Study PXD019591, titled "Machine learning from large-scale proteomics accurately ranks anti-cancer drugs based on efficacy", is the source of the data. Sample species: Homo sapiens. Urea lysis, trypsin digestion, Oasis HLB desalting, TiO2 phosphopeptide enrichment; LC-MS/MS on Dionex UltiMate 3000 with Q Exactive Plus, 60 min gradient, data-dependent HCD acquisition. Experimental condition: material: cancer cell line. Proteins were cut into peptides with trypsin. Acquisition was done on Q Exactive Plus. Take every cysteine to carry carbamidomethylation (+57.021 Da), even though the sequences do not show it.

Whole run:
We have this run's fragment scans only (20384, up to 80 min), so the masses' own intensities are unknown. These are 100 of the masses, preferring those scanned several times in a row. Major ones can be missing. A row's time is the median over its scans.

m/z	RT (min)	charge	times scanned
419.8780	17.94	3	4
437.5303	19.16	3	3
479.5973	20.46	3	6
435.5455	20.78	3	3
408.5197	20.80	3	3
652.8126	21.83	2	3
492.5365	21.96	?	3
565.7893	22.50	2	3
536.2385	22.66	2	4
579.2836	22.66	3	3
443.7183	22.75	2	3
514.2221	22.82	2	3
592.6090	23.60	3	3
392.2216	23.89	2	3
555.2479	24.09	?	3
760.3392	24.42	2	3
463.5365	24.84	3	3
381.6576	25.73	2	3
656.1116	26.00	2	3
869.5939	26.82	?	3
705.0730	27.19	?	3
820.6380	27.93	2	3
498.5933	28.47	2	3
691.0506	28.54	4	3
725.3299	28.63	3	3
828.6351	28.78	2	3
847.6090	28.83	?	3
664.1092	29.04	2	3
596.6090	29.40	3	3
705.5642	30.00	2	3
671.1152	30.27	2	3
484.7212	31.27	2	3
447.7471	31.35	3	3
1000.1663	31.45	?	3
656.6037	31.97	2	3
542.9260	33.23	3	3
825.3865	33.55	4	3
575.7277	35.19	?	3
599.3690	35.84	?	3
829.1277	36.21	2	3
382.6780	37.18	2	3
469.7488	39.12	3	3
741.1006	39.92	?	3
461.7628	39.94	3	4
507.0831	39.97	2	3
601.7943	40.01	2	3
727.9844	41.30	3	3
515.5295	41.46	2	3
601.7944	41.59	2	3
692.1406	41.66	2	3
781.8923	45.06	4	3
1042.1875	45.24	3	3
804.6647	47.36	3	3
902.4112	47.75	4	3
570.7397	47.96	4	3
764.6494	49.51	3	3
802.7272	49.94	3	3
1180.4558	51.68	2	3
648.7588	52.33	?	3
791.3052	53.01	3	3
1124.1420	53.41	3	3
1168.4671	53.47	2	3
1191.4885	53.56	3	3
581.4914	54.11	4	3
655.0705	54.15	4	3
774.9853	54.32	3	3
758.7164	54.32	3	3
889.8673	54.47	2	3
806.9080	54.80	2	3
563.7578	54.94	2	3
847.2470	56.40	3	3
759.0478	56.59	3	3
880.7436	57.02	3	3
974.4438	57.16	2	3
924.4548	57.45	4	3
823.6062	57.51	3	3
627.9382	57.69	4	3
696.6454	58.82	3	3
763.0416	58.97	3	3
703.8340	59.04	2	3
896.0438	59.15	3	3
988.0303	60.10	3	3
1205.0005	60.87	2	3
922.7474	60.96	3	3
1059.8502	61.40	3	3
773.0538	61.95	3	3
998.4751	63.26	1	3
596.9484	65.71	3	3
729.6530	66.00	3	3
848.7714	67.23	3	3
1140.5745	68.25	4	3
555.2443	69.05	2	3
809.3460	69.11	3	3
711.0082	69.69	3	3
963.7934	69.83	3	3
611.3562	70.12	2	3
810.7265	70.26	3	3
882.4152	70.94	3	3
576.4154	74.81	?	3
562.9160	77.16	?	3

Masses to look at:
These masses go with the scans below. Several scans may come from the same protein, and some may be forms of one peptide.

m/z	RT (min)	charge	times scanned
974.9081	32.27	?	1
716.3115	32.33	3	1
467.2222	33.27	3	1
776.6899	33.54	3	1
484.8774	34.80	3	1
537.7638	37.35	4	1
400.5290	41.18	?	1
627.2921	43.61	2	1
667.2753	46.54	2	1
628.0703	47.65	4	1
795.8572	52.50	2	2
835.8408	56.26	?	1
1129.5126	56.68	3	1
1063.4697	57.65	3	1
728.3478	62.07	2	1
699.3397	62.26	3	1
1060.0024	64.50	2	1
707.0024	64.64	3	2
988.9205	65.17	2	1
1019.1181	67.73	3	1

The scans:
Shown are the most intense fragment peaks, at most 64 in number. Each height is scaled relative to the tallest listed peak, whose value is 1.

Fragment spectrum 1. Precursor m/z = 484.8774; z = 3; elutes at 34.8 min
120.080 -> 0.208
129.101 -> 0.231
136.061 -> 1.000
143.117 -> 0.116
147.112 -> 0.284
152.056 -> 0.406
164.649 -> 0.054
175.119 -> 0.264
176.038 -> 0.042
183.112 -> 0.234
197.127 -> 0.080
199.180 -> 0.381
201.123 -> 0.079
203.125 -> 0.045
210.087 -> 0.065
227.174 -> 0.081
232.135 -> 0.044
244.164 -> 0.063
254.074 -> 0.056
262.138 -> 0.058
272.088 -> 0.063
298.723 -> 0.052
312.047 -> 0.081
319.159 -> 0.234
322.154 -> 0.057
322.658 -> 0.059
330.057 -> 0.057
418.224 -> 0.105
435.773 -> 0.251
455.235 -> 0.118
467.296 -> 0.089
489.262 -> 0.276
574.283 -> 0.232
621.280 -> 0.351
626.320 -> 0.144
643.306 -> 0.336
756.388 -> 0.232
Assignments: 147.112: y1 +K, 262.138: y2 +D, 319.159: y3 +G, 418.224: y4 +V, 489.262: y5 +A, 626.320: y6 +H, 129.101: y1-H2O, 621.280: y12-H3PO4^2+, 201.123: a2
Candidate sequences:
- LDSS(ph)ACLHAVGDK | low, 50%
- LDS(ph)SACLHAVGDK | low, 45%
From: Glutamine--fructose-6-phosphate aminotransferase [isomerizing] 2 (GFPT2, O94808)

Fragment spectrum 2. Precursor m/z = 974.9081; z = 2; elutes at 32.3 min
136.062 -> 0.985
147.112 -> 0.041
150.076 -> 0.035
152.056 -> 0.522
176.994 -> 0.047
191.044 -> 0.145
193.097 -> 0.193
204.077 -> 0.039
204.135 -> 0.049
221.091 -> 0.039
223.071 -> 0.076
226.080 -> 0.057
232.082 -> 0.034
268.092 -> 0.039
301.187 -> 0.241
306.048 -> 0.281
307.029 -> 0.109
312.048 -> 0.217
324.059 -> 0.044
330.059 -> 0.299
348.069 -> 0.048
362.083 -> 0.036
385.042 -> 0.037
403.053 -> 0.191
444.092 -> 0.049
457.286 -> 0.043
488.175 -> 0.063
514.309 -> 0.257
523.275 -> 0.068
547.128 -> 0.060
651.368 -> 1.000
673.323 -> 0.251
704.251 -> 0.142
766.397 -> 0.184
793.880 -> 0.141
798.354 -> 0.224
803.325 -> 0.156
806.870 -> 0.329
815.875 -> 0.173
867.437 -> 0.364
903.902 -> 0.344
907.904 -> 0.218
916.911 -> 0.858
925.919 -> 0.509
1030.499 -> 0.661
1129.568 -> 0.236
Assignments: 147.112: y1 +K, 204.135: y2 +G, 301.187: y3 +P, 457.286: y4 +R, 514.309: y5 +G, 651.368: y6 +H, 766.397: y7 +D, 867.437: y8 +T, 1030.499: y9 +Y, 1129.568: y10 +V, 673.323: y12^2+ +SE, 221.091: b2 +GY, 815.875: y15-H3PO4^2+, 193.097: a2, 925.919: parent-H3PO4^2+
Candidate sequences:
- GYTS(ph)DSEVYTDHGRPGK | moderate, 75%
- GYT(ph)SDSEVYTDHGRPGK | very low, 20%
From: Isoform 2 of Golgi-specific brefeldin A-resistance guanine nucleotide exchange factor 1 (GBF1, Q92538-2) (or a close relative)

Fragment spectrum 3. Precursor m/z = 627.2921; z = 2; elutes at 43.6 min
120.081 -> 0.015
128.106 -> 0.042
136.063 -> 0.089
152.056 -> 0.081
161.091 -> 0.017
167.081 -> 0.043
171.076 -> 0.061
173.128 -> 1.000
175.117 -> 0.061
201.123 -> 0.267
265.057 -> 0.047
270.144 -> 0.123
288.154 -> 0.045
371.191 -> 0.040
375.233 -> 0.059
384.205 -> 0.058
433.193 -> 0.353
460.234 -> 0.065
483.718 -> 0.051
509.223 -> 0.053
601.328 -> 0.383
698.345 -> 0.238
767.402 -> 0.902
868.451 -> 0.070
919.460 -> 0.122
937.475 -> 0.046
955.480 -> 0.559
Assignments: 175.117: y1 +R, 375.233: y3 +SL, 601.328: y5 +PE, 433.193: y7^2+ +PS(ph), 483.718: y8^2+ +T, 201.123: b2 +SI, 288.154: b3 +S, 767.402: y7-H3PO4, 384.205: y7-H3PO4^2+, 868.451: y8-H3PO4, 955.480: y9-H3PO4, 270.144: b3-H2O, 371.191: b4-H2O, 173.128: a2, 265.057: internal PS(ph)
Candidate sequences:
- SISTPS(ph)PESLR | very high, 99%
From: EZH inhibitory protein (EZHIP, Q86X51)

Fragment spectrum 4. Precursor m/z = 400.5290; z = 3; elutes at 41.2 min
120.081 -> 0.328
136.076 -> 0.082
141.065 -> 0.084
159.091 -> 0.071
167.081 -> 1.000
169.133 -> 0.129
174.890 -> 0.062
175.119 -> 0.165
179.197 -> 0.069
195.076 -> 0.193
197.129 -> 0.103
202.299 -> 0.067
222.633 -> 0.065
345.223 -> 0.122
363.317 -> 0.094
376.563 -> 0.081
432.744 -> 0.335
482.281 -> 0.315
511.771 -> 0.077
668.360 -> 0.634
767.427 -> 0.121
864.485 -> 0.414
Assignments: 175.119: y1 +R, 345.223: y3 +AV, 482.281: y4 +H, 668.360: y5 +W, 767.427: y6 +V, 864.485: y7 +P, 432.744: y7^2+, 141.065: b2-H3PO4, 169.133: internal PV-CO, 197.129: internal PV, 159.091: imm W
Candidate sequences:
- AS(ph)PPVWHAVR | very high, 99%
From: EZH inhibitory protein (EZHIP, Q86X51)

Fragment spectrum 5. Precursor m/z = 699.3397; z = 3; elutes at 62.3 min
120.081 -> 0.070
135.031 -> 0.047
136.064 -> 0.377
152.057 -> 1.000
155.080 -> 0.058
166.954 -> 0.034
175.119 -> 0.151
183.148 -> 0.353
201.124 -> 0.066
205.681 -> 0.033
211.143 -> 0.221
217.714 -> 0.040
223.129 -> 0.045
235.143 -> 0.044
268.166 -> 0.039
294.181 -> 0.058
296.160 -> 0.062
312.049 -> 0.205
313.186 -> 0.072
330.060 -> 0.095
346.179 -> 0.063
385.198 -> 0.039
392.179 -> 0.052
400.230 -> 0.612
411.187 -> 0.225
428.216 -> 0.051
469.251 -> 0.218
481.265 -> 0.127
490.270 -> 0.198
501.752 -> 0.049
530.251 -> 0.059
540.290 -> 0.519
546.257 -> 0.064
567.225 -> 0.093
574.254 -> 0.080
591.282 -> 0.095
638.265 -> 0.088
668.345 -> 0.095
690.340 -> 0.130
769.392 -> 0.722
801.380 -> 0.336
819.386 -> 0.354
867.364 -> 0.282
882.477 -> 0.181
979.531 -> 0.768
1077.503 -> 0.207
Assignments: 175.119: y1 +R, 400.230: y3 +PQ, 567.225: y4 +S(ph), 638.265: y5 +A, 867.364: y7 +TQ, 1077.503: y9 +PL, 313.186: b3 +QAL, 428.216: b4 +D, 591.282: b5 +Y, 690.340: b6 +V, 819.386: b7 +E, 469.251: y4-H3PO4, 540.290: y5-H3PO4, 668.345: y6-H3PO4, 769.392: y7-H3PO4, 385.198: y7-H3PO4^2+, 882.477: y8-H3PO4, 979.531: y9-H3PO4, 490.270: y9-H3PO4^2+, 530.251: y9-H2O^2+, 296.160: b3-NH3, 411.187: b4-NH3, 574.254: b5-NH3, 801.380: b7-H2O, 183.148: internal PL-CO, 201.124: internal LS, 211.143: internal PL, 392.179: internal LDY
Candidate sequences:
- QALDYVELSPLTQAS(ph)PQR | very high, 99%
From: TRIO and F-actin-binding protein (TRIOBP, Q9H2D6)

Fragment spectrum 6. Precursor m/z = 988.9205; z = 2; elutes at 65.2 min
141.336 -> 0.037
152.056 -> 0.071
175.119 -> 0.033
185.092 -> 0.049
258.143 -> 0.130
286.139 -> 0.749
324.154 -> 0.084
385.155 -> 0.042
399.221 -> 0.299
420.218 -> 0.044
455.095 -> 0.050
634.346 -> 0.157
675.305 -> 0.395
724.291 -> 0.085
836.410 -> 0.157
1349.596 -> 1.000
Assignments: 175.119: y1 +R, 420.218: y4 +TSG, 634.346: y6 +LT, 836.410: y8 +SD, 724.291: y13^2+, 286.139: b3 +DGL, 399.221: b4 +L, 1349.596: y13-H3PO4, 675.305: y13-H3PO4^2+, 258.143: a3
Candidate sequences:
- DGLLMPS(ph)MSESDLTTSGR | low, 55%
- DGLLMPSMS(ph)ESDLTTSGR | very low, 35%
From: Tyrosine-protein phosphatase non-receptor type 21 (PTPN21, Q16825)

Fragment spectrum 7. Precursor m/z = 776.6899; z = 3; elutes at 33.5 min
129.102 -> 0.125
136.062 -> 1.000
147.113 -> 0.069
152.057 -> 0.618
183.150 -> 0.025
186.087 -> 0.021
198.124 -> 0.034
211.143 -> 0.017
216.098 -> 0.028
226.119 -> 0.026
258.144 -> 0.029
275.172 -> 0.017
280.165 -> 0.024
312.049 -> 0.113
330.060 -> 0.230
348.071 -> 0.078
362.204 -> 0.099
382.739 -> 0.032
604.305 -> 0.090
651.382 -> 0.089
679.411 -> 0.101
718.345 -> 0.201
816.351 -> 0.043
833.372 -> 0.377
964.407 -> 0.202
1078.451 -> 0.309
Assignments: 147.113: y1 +K, 275.172: y2 +Q, 362.204: y3 +S, 604.305: y5 +NQ, 718.345: y6 +N, 833.372: y7 +D, 964.407: y8 +M, 1078.451: y9 +N, 129.102: y1-H2O, 258.144: y2-NH3, 816.351: y7-NH3, 226.119: b2-H2O, 651.382: b6-H3PO4, 382.739: b7-H3PO4^2+
Candidate sequences:
- DKKS(ph)PLIESTANMDNNQSQK | high, 95%
From: Protein phosphatase 1 regulatory subunit 12A (PPP1R12A, O14974)

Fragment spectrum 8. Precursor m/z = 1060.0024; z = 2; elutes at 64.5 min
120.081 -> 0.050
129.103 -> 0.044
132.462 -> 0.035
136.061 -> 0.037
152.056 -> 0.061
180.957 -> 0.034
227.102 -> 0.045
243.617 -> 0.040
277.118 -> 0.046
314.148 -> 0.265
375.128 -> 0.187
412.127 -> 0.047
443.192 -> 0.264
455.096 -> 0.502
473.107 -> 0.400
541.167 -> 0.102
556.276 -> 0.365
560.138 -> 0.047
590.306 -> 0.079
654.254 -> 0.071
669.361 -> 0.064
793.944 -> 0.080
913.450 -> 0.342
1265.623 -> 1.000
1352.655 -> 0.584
Assignments: 590.306: y5, 913.450: y8 +PPE, 1265.623: y12, 1352.655: y13 +S, 412.127: b3 +S(ph)PF, 541.167: b4 +E, 654.254: b5 +I, 314.148: b3-H3PO4, 443.192: b4-H3PO4, 556.276: b5-H3PO4, 669.361: b6-H3PO4, 227.102: internal PE, 277.118: internal FE, 120.081: imm F
Candidate sequences:
- S(ph)PFEIISPPASPPEMVGQR | high, 90%
From: Microtubule-associated protein 1A (MAP1A, P78559)

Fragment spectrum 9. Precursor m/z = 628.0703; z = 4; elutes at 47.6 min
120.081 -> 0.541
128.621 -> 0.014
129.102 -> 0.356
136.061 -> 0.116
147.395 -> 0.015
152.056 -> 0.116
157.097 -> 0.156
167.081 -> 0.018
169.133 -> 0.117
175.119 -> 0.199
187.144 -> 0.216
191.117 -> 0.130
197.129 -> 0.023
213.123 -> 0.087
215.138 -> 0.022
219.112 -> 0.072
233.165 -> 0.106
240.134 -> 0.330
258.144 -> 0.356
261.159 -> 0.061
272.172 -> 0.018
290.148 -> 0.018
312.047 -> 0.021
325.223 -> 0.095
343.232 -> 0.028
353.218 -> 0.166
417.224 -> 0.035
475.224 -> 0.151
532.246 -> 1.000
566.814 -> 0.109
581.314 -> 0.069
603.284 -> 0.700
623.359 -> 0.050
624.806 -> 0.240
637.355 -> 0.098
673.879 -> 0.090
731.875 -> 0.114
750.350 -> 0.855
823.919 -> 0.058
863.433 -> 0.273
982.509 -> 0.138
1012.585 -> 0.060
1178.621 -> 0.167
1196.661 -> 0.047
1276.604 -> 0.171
Assignments: 175.119: y1 +R, 290.148: y2 +D, 475.224: y4 +GQ, 532.246: y5 +G, 603.284: y6 +A, 750.350: y7 +F, 863.433: y8 +I, 157.097: b2 +GV, 258.144: b3 +T, 1012.585: b9, 1196.661: b11 +PS, 823.919: b15^2+, 240.134: b3-H2O, 353.218: b4-H2O, 129.102: a2, 169.133: internal PV-CO, 187.144: internal TI-CO, 191.117: internal FA-CO, 197.129: internal PV, 215.138: internal TI, 219.112: internal FA, 233.165: internal IF-CO, 261.159: internal IF, 417.224: internal PYR, 120.081: imm F
Candidate sequences:
- GVTIPYRPKPSSS(ph)PVIFAGGQDR | moderate, 70%
- GVTIPYRPKPSS(ph)SPVIFAGGQDR | very low, 20%
- GVTIPYRPKPS(ph)SSPVIFAGGQDR | very low, 5%
From: Poly(rC)-binding protein 2 (PCBP2, Q15366)

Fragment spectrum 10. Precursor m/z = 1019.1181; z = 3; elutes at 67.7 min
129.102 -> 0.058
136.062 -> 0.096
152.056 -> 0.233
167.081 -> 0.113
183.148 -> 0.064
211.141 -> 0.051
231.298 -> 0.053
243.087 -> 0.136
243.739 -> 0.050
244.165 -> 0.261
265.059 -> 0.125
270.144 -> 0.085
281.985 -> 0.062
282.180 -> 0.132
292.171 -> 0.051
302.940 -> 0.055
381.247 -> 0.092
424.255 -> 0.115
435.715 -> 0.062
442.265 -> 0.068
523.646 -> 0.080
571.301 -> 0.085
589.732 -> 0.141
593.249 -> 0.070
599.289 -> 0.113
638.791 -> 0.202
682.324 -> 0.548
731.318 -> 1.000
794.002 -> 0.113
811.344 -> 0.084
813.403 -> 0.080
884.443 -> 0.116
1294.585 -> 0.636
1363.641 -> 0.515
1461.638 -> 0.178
Assignments: 244.165: y2 +PK, 442.265: y4 +PT, 571.301: y5 +E, 813.403: y7 +NQ, 884.443: y8 +A, 599.289: y11^2+ +PDT, 1461.638: y13 +PS(ph), 731.318: y13^2+, 129.102: y1-H2O, 424.255: y4-H2O, 1363.641: y13-H3PO4, 682.324: y13-H3PO4^2+, 270.144: b3-H3PO4, 811.344: b8-H3PO4, 265.059: internal S(ph)P
Candidate sequences:
- SLS(ph)PEDAESLSVLSVPS(ph)PDTANQEPTPK | low, 45%
- S(ph)LSPEDAESLSVLSVPS(ph)PDTANQEPTPK | very low, 25%
- SLSPEDAESLS(ph)VLSVPS(ph)PDTANQEPTPK | very low, 5%
- SLSPEDAES(ph)LSVLSVPS(ph)PDTANQEPTPK | very low, 5%
From: Microtubule-associated protein 1A (MAP1A, P78559), if the peptide is right

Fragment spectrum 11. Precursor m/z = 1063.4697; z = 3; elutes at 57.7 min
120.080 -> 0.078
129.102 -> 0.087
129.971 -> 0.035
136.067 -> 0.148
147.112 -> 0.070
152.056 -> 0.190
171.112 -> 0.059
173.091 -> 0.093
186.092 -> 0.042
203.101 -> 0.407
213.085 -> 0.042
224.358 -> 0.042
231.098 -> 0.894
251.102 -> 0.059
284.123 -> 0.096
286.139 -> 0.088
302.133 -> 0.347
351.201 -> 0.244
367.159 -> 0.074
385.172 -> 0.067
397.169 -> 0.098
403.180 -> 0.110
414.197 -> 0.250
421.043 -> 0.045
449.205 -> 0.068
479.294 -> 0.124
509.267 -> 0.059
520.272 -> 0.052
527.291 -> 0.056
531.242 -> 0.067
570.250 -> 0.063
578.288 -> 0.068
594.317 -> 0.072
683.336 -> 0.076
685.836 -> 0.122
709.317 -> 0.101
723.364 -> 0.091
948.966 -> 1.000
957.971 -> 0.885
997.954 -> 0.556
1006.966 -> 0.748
Assignments: 147.112: y1 +K, 351.201: y3 +GF, 479.294: y4 +K, 594.317: y5 +D, 723.364: y6 +E, 709.317: y12^2+, 231.098: b2 +TE, 302.133: b3 +A, 403.180: b4 +T, 531.242: b5 +Q, 129.102: y1-H2O, 1006.966: y19-H3PO4^2+, 213.085: b2-H2O, 284.123: b3-H2O, 385.172: b4-H2O, 570.250: b6-H2O, 683.336: b7-H2O, 203.101: a2, 171.112: internal GL, 173.091: internal AT, 286.139: internal GLD, 414.197: internal QGLD, 120.080: imm F
Candidate sequences:
- TEATQGLDYVPSAGTIS(ph)PTSS(ph)LEEDKGFK | very low, 30%
- TEATQGLDYVPSAGTIS(ph)PTS(ph)SLEEDKGFK | very low, 20%
- TEATQGLDYVPSAGTIS(ph)PT(ph)SSLEEDKGFK | very low, 10%
- TEATQGLDYVPS(ph)AGTIS(ph)PTSSLEEDKGFK | very low, 5%
From: Microtubule-associated protein 1A (MAP1A, P78559), if the peptide is right

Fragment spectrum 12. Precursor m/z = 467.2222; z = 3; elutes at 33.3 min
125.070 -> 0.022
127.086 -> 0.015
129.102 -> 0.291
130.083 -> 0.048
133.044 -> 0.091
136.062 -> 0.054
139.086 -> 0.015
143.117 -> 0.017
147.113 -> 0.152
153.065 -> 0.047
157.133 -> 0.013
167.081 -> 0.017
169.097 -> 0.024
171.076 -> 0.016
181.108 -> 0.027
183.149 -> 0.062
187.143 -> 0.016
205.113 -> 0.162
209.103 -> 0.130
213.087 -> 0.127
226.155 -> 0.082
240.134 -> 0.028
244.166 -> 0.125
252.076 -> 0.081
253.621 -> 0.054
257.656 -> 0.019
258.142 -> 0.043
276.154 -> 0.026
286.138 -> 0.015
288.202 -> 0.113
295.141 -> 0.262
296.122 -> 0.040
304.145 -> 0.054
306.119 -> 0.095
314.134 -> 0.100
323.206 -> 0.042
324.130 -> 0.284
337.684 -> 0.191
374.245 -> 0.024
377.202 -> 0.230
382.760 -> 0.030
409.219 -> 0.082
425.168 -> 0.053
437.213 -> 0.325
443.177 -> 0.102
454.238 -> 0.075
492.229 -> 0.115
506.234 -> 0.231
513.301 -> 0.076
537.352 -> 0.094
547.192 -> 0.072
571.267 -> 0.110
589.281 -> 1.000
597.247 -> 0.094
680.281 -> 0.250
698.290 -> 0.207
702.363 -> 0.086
Assignments: no ion series assigned
Candidate sequences: no confident match

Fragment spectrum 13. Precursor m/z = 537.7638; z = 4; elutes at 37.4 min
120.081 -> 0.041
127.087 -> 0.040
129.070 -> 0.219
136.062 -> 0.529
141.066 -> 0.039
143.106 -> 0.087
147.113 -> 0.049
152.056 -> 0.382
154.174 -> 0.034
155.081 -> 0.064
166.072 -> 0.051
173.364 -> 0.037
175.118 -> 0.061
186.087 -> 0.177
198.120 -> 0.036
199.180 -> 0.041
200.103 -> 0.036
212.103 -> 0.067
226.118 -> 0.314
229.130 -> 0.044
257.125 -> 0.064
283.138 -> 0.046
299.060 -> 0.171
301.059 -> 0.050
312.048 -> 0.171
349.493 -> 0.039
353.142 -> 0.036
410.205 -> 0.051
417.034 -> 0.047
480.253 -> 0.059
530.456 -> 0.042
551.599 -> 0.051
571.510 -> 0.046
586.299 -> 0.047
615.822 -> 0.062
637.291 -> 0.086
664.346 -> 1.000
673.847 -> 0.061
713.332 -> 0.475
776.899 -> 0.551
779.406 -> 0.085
Assignments: 175.118: y1 +R, 779.406: y6, 713.332: y11^2+, 186.087: b3 +GAG, 257.125: b4 +A, 664.346: y5-H2O, 615.822: y10-H3PO4^2+, 776.899: y13-H3PO4^2+, 480.253: b7-H2O, 229.130: a4, 200.103: internal AGA, 226.118: internal PQ
Candidate sequences:
- GAGAAGLPQPPRES(ph)PQLHER | high, 90%
From: Junctophilin-2 (JPH2, Q9BR39)

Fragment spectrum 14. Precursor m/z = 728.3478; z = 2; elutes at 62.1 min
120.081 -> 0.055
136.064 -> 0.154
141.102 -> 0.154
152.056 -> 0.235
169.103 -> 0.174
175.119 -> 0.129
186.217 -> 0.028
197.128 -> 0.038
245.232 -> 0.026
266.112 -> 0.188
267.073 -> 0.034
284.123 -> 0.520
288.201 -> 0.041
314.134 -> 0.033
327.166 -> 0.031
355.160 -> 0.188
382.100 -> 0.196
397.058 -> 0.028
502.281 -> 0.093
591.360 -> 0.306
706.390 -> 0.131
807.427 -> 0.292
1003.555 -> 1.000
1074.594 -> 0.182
Assignments: 175.119: y1 +R, 288.201: y2 +L, 591.360: y5 +VGF, 706.390: y6 +D, 807.427: y7 +T, 1003.555: y9 +PV, 502.281: y9^2+, 1074.594: y10 +A, 267.073: b2 +S(ph)V, 382.100: b3 +D, 284.123: b3-H3PO4, 355.160: b4-H3PO4, 197.128: internal PV, 120.081: imm F
Candidate sequences:
- S(ph)VDAPVTDVGFLR | very high, 99%
From: Brain-enriched guanylate kinase-associated protein (BEGAIN, Q9BUH8)

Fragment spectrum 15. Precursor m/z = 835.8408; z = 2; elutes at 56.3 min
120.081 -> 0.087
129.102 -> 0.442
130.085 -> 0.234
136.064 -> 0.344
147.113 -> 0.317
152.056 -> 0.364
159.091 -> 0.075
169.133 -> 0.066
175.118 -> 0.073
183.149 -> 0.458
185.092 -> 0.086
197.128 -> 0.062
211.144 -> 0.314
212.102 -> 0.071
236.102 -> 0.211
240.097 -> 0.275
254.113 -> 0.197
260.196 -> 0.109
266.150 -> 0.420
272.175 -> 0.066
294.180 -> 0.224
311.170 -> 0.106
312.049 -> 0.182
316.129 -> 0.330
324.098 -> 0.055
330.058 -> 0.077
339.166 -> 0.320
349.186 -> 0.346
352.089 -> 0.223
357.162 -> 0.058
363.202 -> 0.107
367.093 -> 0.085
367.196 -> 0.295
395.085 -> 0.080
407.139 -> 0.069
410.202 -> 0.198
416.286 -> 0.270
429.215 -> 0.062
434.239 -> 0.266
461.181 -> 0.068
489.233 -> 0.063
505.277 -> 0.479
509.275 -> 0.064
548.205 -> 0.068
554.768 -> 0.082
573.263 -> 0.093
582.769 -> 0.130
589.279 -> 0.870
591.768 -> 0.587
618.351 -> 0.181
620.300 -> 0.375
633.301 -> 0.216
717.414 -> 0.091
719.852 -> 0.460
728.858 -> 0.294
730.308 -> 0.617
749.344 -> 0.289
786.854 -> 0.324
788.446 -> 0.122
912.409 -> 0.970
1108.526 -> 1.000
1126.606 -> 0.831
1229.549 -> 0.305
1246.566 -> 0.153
Assignments: 147.113: y1 +K, 294.180: y2 +F, 461.181: y3 +S(ph), 211.144: b2 +LP, 129.102: y1-H2O, 130.085: y1-NH3, 363.202: y3-H3PO4, 434.239: y4-H3PO4, 505.277: y5-H3PO4, 620.300: y6-H3PO4, 749.344: y7-H3PO4, 912.409: y8-H3PO4, 1108.526: y10-H3PO4, 554.768: y10-H3PO4^2+, 730.308: y13-H3PO4^2+, 367.196: b4-H3PO4, 183.149: a2, 786.854: parent-H3PO4^2+, 352.089: internal PSS(ph), 489.233: internal PVYE, 120.081: imm F
Candidate sequences:
- LPSS(ph)PVYEDAAS(ph)FK | moderate, 65%
- LPS(ph)SPVYEDAAS(ph)FK | very low, 30%
From: Src substrate cortactin (CTTN, Q14247)

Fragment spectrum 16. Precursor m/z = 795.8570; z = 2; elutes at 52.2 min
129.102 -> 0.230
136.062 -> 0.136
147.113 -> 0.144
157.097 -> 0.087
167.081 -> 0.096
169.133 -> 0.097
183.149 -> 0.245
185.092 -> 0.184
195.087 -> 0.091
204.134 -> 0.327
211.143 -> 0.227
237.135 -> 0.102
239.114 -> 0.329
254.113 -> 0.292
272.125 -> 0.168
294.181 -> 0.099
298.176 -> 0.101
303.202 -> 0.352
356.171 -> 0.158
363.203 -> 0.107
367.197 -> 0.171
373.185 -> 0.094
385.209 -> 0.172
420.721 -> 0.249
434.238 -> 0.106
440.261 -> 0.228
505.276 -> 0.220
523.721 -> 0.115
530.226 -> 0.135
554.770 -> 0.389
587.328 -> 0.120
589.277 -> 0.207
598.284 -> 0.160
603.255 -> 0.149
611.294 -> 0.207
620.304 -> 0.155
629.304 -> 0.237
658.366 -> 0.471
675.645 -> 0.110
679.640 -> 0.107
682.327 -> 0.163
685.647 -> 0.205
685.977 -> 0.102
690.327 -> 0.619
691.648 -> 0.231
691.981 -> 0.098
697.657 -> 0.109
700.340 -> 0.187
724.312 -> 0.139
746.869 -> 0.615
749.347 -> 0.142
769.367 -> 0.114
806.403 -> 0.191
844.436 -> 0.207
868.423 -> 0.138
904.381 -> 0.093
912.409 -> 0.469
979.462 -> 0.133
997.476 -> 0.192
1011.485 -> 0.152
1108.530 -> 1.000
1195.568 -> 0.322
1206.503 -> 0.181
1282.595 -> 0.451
Assignments: 147.113: y1 +K, 294.181: y2 +F, 603.255: y5 +AAS(ph), 1206.503: y10, 211.143: b2 +LP, 298.176: b3 +S, 385.209: b4 +S, 129.102: y1-H2O, 363.203: y3-H3PO4, 434.238: y4-H3PO4, 505.276: y5-H3PO4, 620.304: y6-H3PO4, 749.347: y7-H3PO4, 912.409: y8-H3PO4, 1011.485: y9-H3PO4, 1108.530: y10-H3PO4, 554.770: y10-H3PO4^2+, 1195.568: y11-H3PO4, 598.284: y11-H3PO4^2+, 1282.595: y12-H3PO4, 690.327: y13-H3PO4^2+, 367.197: b4-H2O, 183.149: a2, 746.869: parent-H3PO4^2+, 157.097: internal PS-CO, 167.081: internal PS-H2O, 185.092: internal PS, 254.113: internal PSS-H2O, 272.125: internal PSS
Candidate sequences:
- LPSSPVYEDAAS(ph)FK | very high, 99%
From: Src substrate cortactin (CTTN, Q14247)

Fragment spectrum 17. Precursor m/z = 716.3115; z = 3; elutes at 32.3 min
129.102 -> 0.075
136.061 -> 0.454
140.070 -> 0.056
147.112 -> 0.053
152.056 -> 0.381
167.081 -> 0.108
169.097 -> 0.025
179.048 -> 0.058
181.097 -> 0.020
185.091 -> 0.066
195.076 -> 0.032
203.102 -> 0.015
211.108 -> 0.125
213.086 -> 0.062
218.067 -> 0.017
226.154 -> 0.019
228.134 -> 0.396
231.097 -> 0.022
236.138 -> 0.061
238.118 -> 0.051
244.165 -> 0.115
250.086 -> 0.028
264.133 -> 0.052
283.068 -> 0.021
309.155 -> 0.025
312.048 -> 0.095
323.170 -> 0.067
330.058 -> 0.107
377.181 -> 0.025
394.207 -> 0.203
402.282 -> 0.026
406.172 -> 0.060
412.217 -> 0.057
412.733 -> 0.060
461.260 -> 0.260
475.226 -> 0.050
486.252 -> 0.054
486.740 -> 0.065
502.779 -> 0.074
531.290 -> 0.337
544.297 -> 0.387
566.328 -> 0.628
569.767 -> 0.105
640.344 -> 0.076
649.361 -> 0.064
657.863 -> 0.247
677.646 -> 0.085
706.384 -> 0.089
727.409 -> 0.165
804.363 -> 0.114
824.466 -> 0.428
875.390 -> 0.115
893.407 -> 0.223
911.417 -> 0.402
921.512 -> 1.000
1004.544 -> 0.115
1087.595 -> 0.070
Assignments: 147.112: y1 +K, 244.165: y2 +P, 566.328: y5 +PPQ, 804.363: y7 +GT(ph), 231.097: b2 +ET, 911.417: b9, 129.102: y1-H2O, 226.154: y2-H2O, 649.361: y6-H3PO4, 706.384: y7-H3PO4, 569.767: y11-H3PO4^2+, 213.086: b2-H2O, 893.407: b9-H2O, 203.102: a2, 323.170: internal PPQ
Candidate sequences:
- ETPRPEGGSPS(ph)PAGT(ph)PPQPK | high, 90%
From: Junctophilin-2 (JPH2, Q9BR39)

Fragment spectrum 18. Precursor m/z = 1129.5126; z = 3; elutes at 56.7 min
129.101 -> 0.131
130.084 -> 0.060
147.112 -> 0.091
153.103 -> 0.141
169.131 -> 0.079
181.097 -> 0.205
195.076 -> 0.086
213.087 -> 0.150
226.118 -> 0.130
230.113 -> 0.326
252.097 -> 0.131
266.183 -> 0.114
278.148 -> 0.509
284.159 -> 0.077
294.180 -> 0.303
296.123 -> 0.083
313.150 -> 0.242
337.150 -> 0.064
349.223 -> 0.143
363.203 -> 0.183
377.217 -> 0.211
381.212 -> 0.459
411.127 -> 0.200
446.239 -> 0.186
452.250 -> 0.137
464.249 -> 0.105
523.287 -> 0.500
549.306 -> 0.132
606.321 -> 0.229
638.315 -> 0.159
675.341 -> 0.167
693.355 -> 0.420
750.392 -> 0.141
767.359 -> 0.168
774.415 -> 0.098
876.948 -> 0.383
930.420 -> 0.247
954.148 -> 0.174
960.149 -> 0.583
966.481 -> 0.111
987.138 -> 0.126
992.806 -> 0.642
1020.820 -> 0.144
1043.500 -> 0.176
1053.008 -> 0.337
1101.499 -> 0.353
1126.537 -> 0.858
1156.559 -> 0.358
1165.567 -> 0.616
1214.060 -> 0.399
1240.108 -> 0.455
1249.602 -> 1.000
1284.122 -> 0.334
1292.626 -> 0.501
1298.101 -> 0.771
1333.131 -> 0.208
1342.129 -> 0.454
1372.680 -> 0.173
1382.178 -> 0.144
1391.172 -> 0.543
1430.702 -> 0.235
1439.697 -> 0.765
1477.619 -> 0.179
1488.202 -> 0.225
Assignments: 147.112: y1 +K, 294.180: y2 +F, 381.212: y3 +S, 452.250: y4 +A, 523.287: y5 +A, 638.315: y6 +D, 767.359: y7 +E, 930.420: y8 +Y, 1126.537: y10 +PV, 1477.619: y13 +PSS(ph), 1342.129: y24^2+, 992.806: y27^3+ +PPV, 230.113: b2 +TQ, 411.127: b3 +T(ph), 129.101: y1-H2O, 130.084: y1-NH3, 363.203: y3-H2O, 1053.008: y19-H3PO4^2+, 1165.567: y21-H3PO4^2+, 1249.602: y23-H3PO4^2+, 1391.172: y26-H3PO4^2+, 1439.697: y27-H3PO4^2+, 213.087: b2-NH3, 313.150: b3-H3PO4, 606.321: b6-H3PO4, 693.355: b7-H3PO4, 226.118: internal PQ, 284.159: internal PVS, 549.306: internal PPVSPA
Candidate sequences:
- TQT(ph)PPVSPAPQPTEERLPSS(ph)PVYEDAASFK | high, 85%
- TQT(ph)PPVSPAPQPTEERLPS(ph)SPVYEDAASFK | very low, 10%
From: Src substrate cortactin (CTTN, Q14247)

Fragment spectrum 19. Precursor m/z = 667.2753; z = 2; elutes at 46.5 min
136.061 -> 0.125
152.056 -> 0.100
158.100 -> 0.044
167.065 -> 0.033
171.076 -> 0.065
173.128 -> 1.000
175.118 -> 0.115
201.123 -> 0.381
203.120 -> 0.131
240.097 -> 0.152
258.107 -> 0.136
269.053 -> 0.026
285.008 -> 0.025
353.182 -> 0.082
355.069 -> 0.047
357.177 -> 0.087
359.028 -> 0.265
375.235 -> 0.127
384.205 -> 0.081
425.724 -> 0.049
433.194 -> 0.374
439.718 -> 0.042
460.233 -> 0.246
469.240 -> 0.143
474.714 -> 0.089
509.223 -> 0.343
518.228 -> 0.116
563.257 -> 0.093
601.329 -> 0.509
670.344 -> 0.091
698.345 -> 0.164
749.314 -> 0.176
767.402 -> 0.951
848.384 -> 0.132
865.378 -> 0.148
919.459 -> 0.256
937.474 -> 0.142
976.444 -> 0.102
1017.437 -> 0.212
Against scan 3, this peptide measures about 79.97 Da heavier. Shared peaks include scan 3's b2, y1, y3, y5 and y7^2+.
Assignments: 175.118: y1 +R, 375.235: y3 +SL, 601.329: y5 +PE, 865.378: y7 +PS(ph), 433.194: y7^2+, 201.123: b2 +SI, 670.344: y6-H3PO4, 767.402: y7-H3PO4, 384.205: y7-H3PO4^2+, 474.714: y8-H3PO4^2+, 518.228: y9-H3PO4^2+, 173.128: a2, 269.053: internal ST(ph)
Candidate sequences:
- SIST(ph)PS(ph)PESLR | high, 90%
- SIS(ph)TPS(ph)PESLR | very low, 10%
From: EZH inhibitory protein (EZHIP, Q86X51)

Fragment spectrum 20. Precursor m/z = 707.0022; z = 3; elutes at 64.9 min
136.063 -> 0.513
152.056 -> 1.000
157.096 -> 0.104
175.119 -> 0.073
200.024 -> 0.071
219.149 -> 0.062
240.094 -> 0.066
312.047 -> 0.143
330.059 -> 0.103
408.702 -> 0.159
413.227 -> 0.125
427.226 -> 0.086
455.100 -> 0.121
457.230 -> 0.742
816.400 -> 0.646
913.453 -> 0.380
Assignments: 175.119: y1 +R, 816.400: y7, 408.702: y7^2+, 913.453: y8 +P, 457.230: y8^2+, 157.096: internal VG
Candidate sequences:
- S(ph)PFEIISPPASPPEMVGQR | very low, 35%
- SPFEIIS(ph)PPASPPEMVGQR | very low, 20%
From: Microtubule-associated protein 1A (MAP1A, P78559), if the peptide is right

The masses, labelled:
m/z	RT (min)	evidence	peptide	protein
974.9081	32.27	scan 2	GYTS(ph)DSEVYTDHGRPGK (site uncertain)	GBF1 (or a close relative)
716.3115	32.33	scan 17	ETPRPEGGSPS(ph)PAGT(ph)PPQPK	JPH2
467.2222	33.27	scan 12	no label	-
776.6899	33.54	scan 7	DKKS(ph)PLIESTANMDNNQSQK	PPP1R12A
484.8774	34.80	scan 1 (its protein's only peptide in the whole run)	LDSS(ph)ACLHAVGDK (site uncertain)	GFPT2 (rests on one peptide)
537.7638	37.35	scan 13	GAGAAGLPQPPRES(ph)PQLHER	JPH2
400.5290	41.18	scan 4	AS(ph)PPVWHAVR	EZHIP
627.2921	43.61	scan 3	SISTPS(ph)PESLR	EZHIP
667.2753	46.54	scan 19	SIST(ph)PS(ph)PESLR (site uncertain)	EZHIP
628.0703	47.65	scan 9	GVTIPYRPKPSSS(ph)PVIFAGGQDR (site uncertain)	PCBP2
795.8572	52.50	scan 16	LPSSPVYEDAAS(ph)FK	CTTN
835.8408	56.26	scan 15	LPSS(ph)PVYEDAAS(ph)FK (site uncertain)	CTTN
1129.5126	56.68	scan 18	TQT(ph)PPVSPAPQPTEERLPSS(ph)PVYEDAASFK (site uncertain)	CTTN
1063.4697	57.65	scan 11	TEATQGLDYVPSAGTIS(ph)PTSS(ph)LEEDKGFK (only a guess)	MAP1A, if the peptide is right
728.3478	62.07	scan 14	S(ph)VDAPVTDVGFLR	BEGAIN
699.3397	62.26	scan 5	QALDYVELSPLTQAS(ph)PQR	TRIOBP
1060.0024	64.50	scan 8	S(ph)PFEIISPPASPPEMVGQR	MAP1A
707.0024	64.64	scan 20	S(ph)PFEIISPPASPPEMVGQR (only a guess)	MAP1A, if the peptide is right
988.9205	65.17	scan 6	DGLLMPS(ph)MSESDLTTSGR (site uncertain)	PTPN21
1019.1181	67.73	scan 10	SLS(ph)PEDAESLSVLSVPS(ph)PDTANQEPTPK (only a guess)	MAP1A, if the peptide is right

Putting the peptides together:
- Scans 3, 4 and 19: 2 peptides of EZH inhibitory protein (EZHIP, Q86X51). These scans cover residues 396-405 and 460-470 of its 503 residues.
- Scans 13 and 17: 2 peptides of Junctophilin-2 (JPH2, Q9BR39). These scans cover residues 456-495 of its 696 residues.
- Scans 15, 16 and 18: 2 peptides of Src substrate cortactin (CTTN, Q14247). These scans cover residues 399-428 of its 550 residues.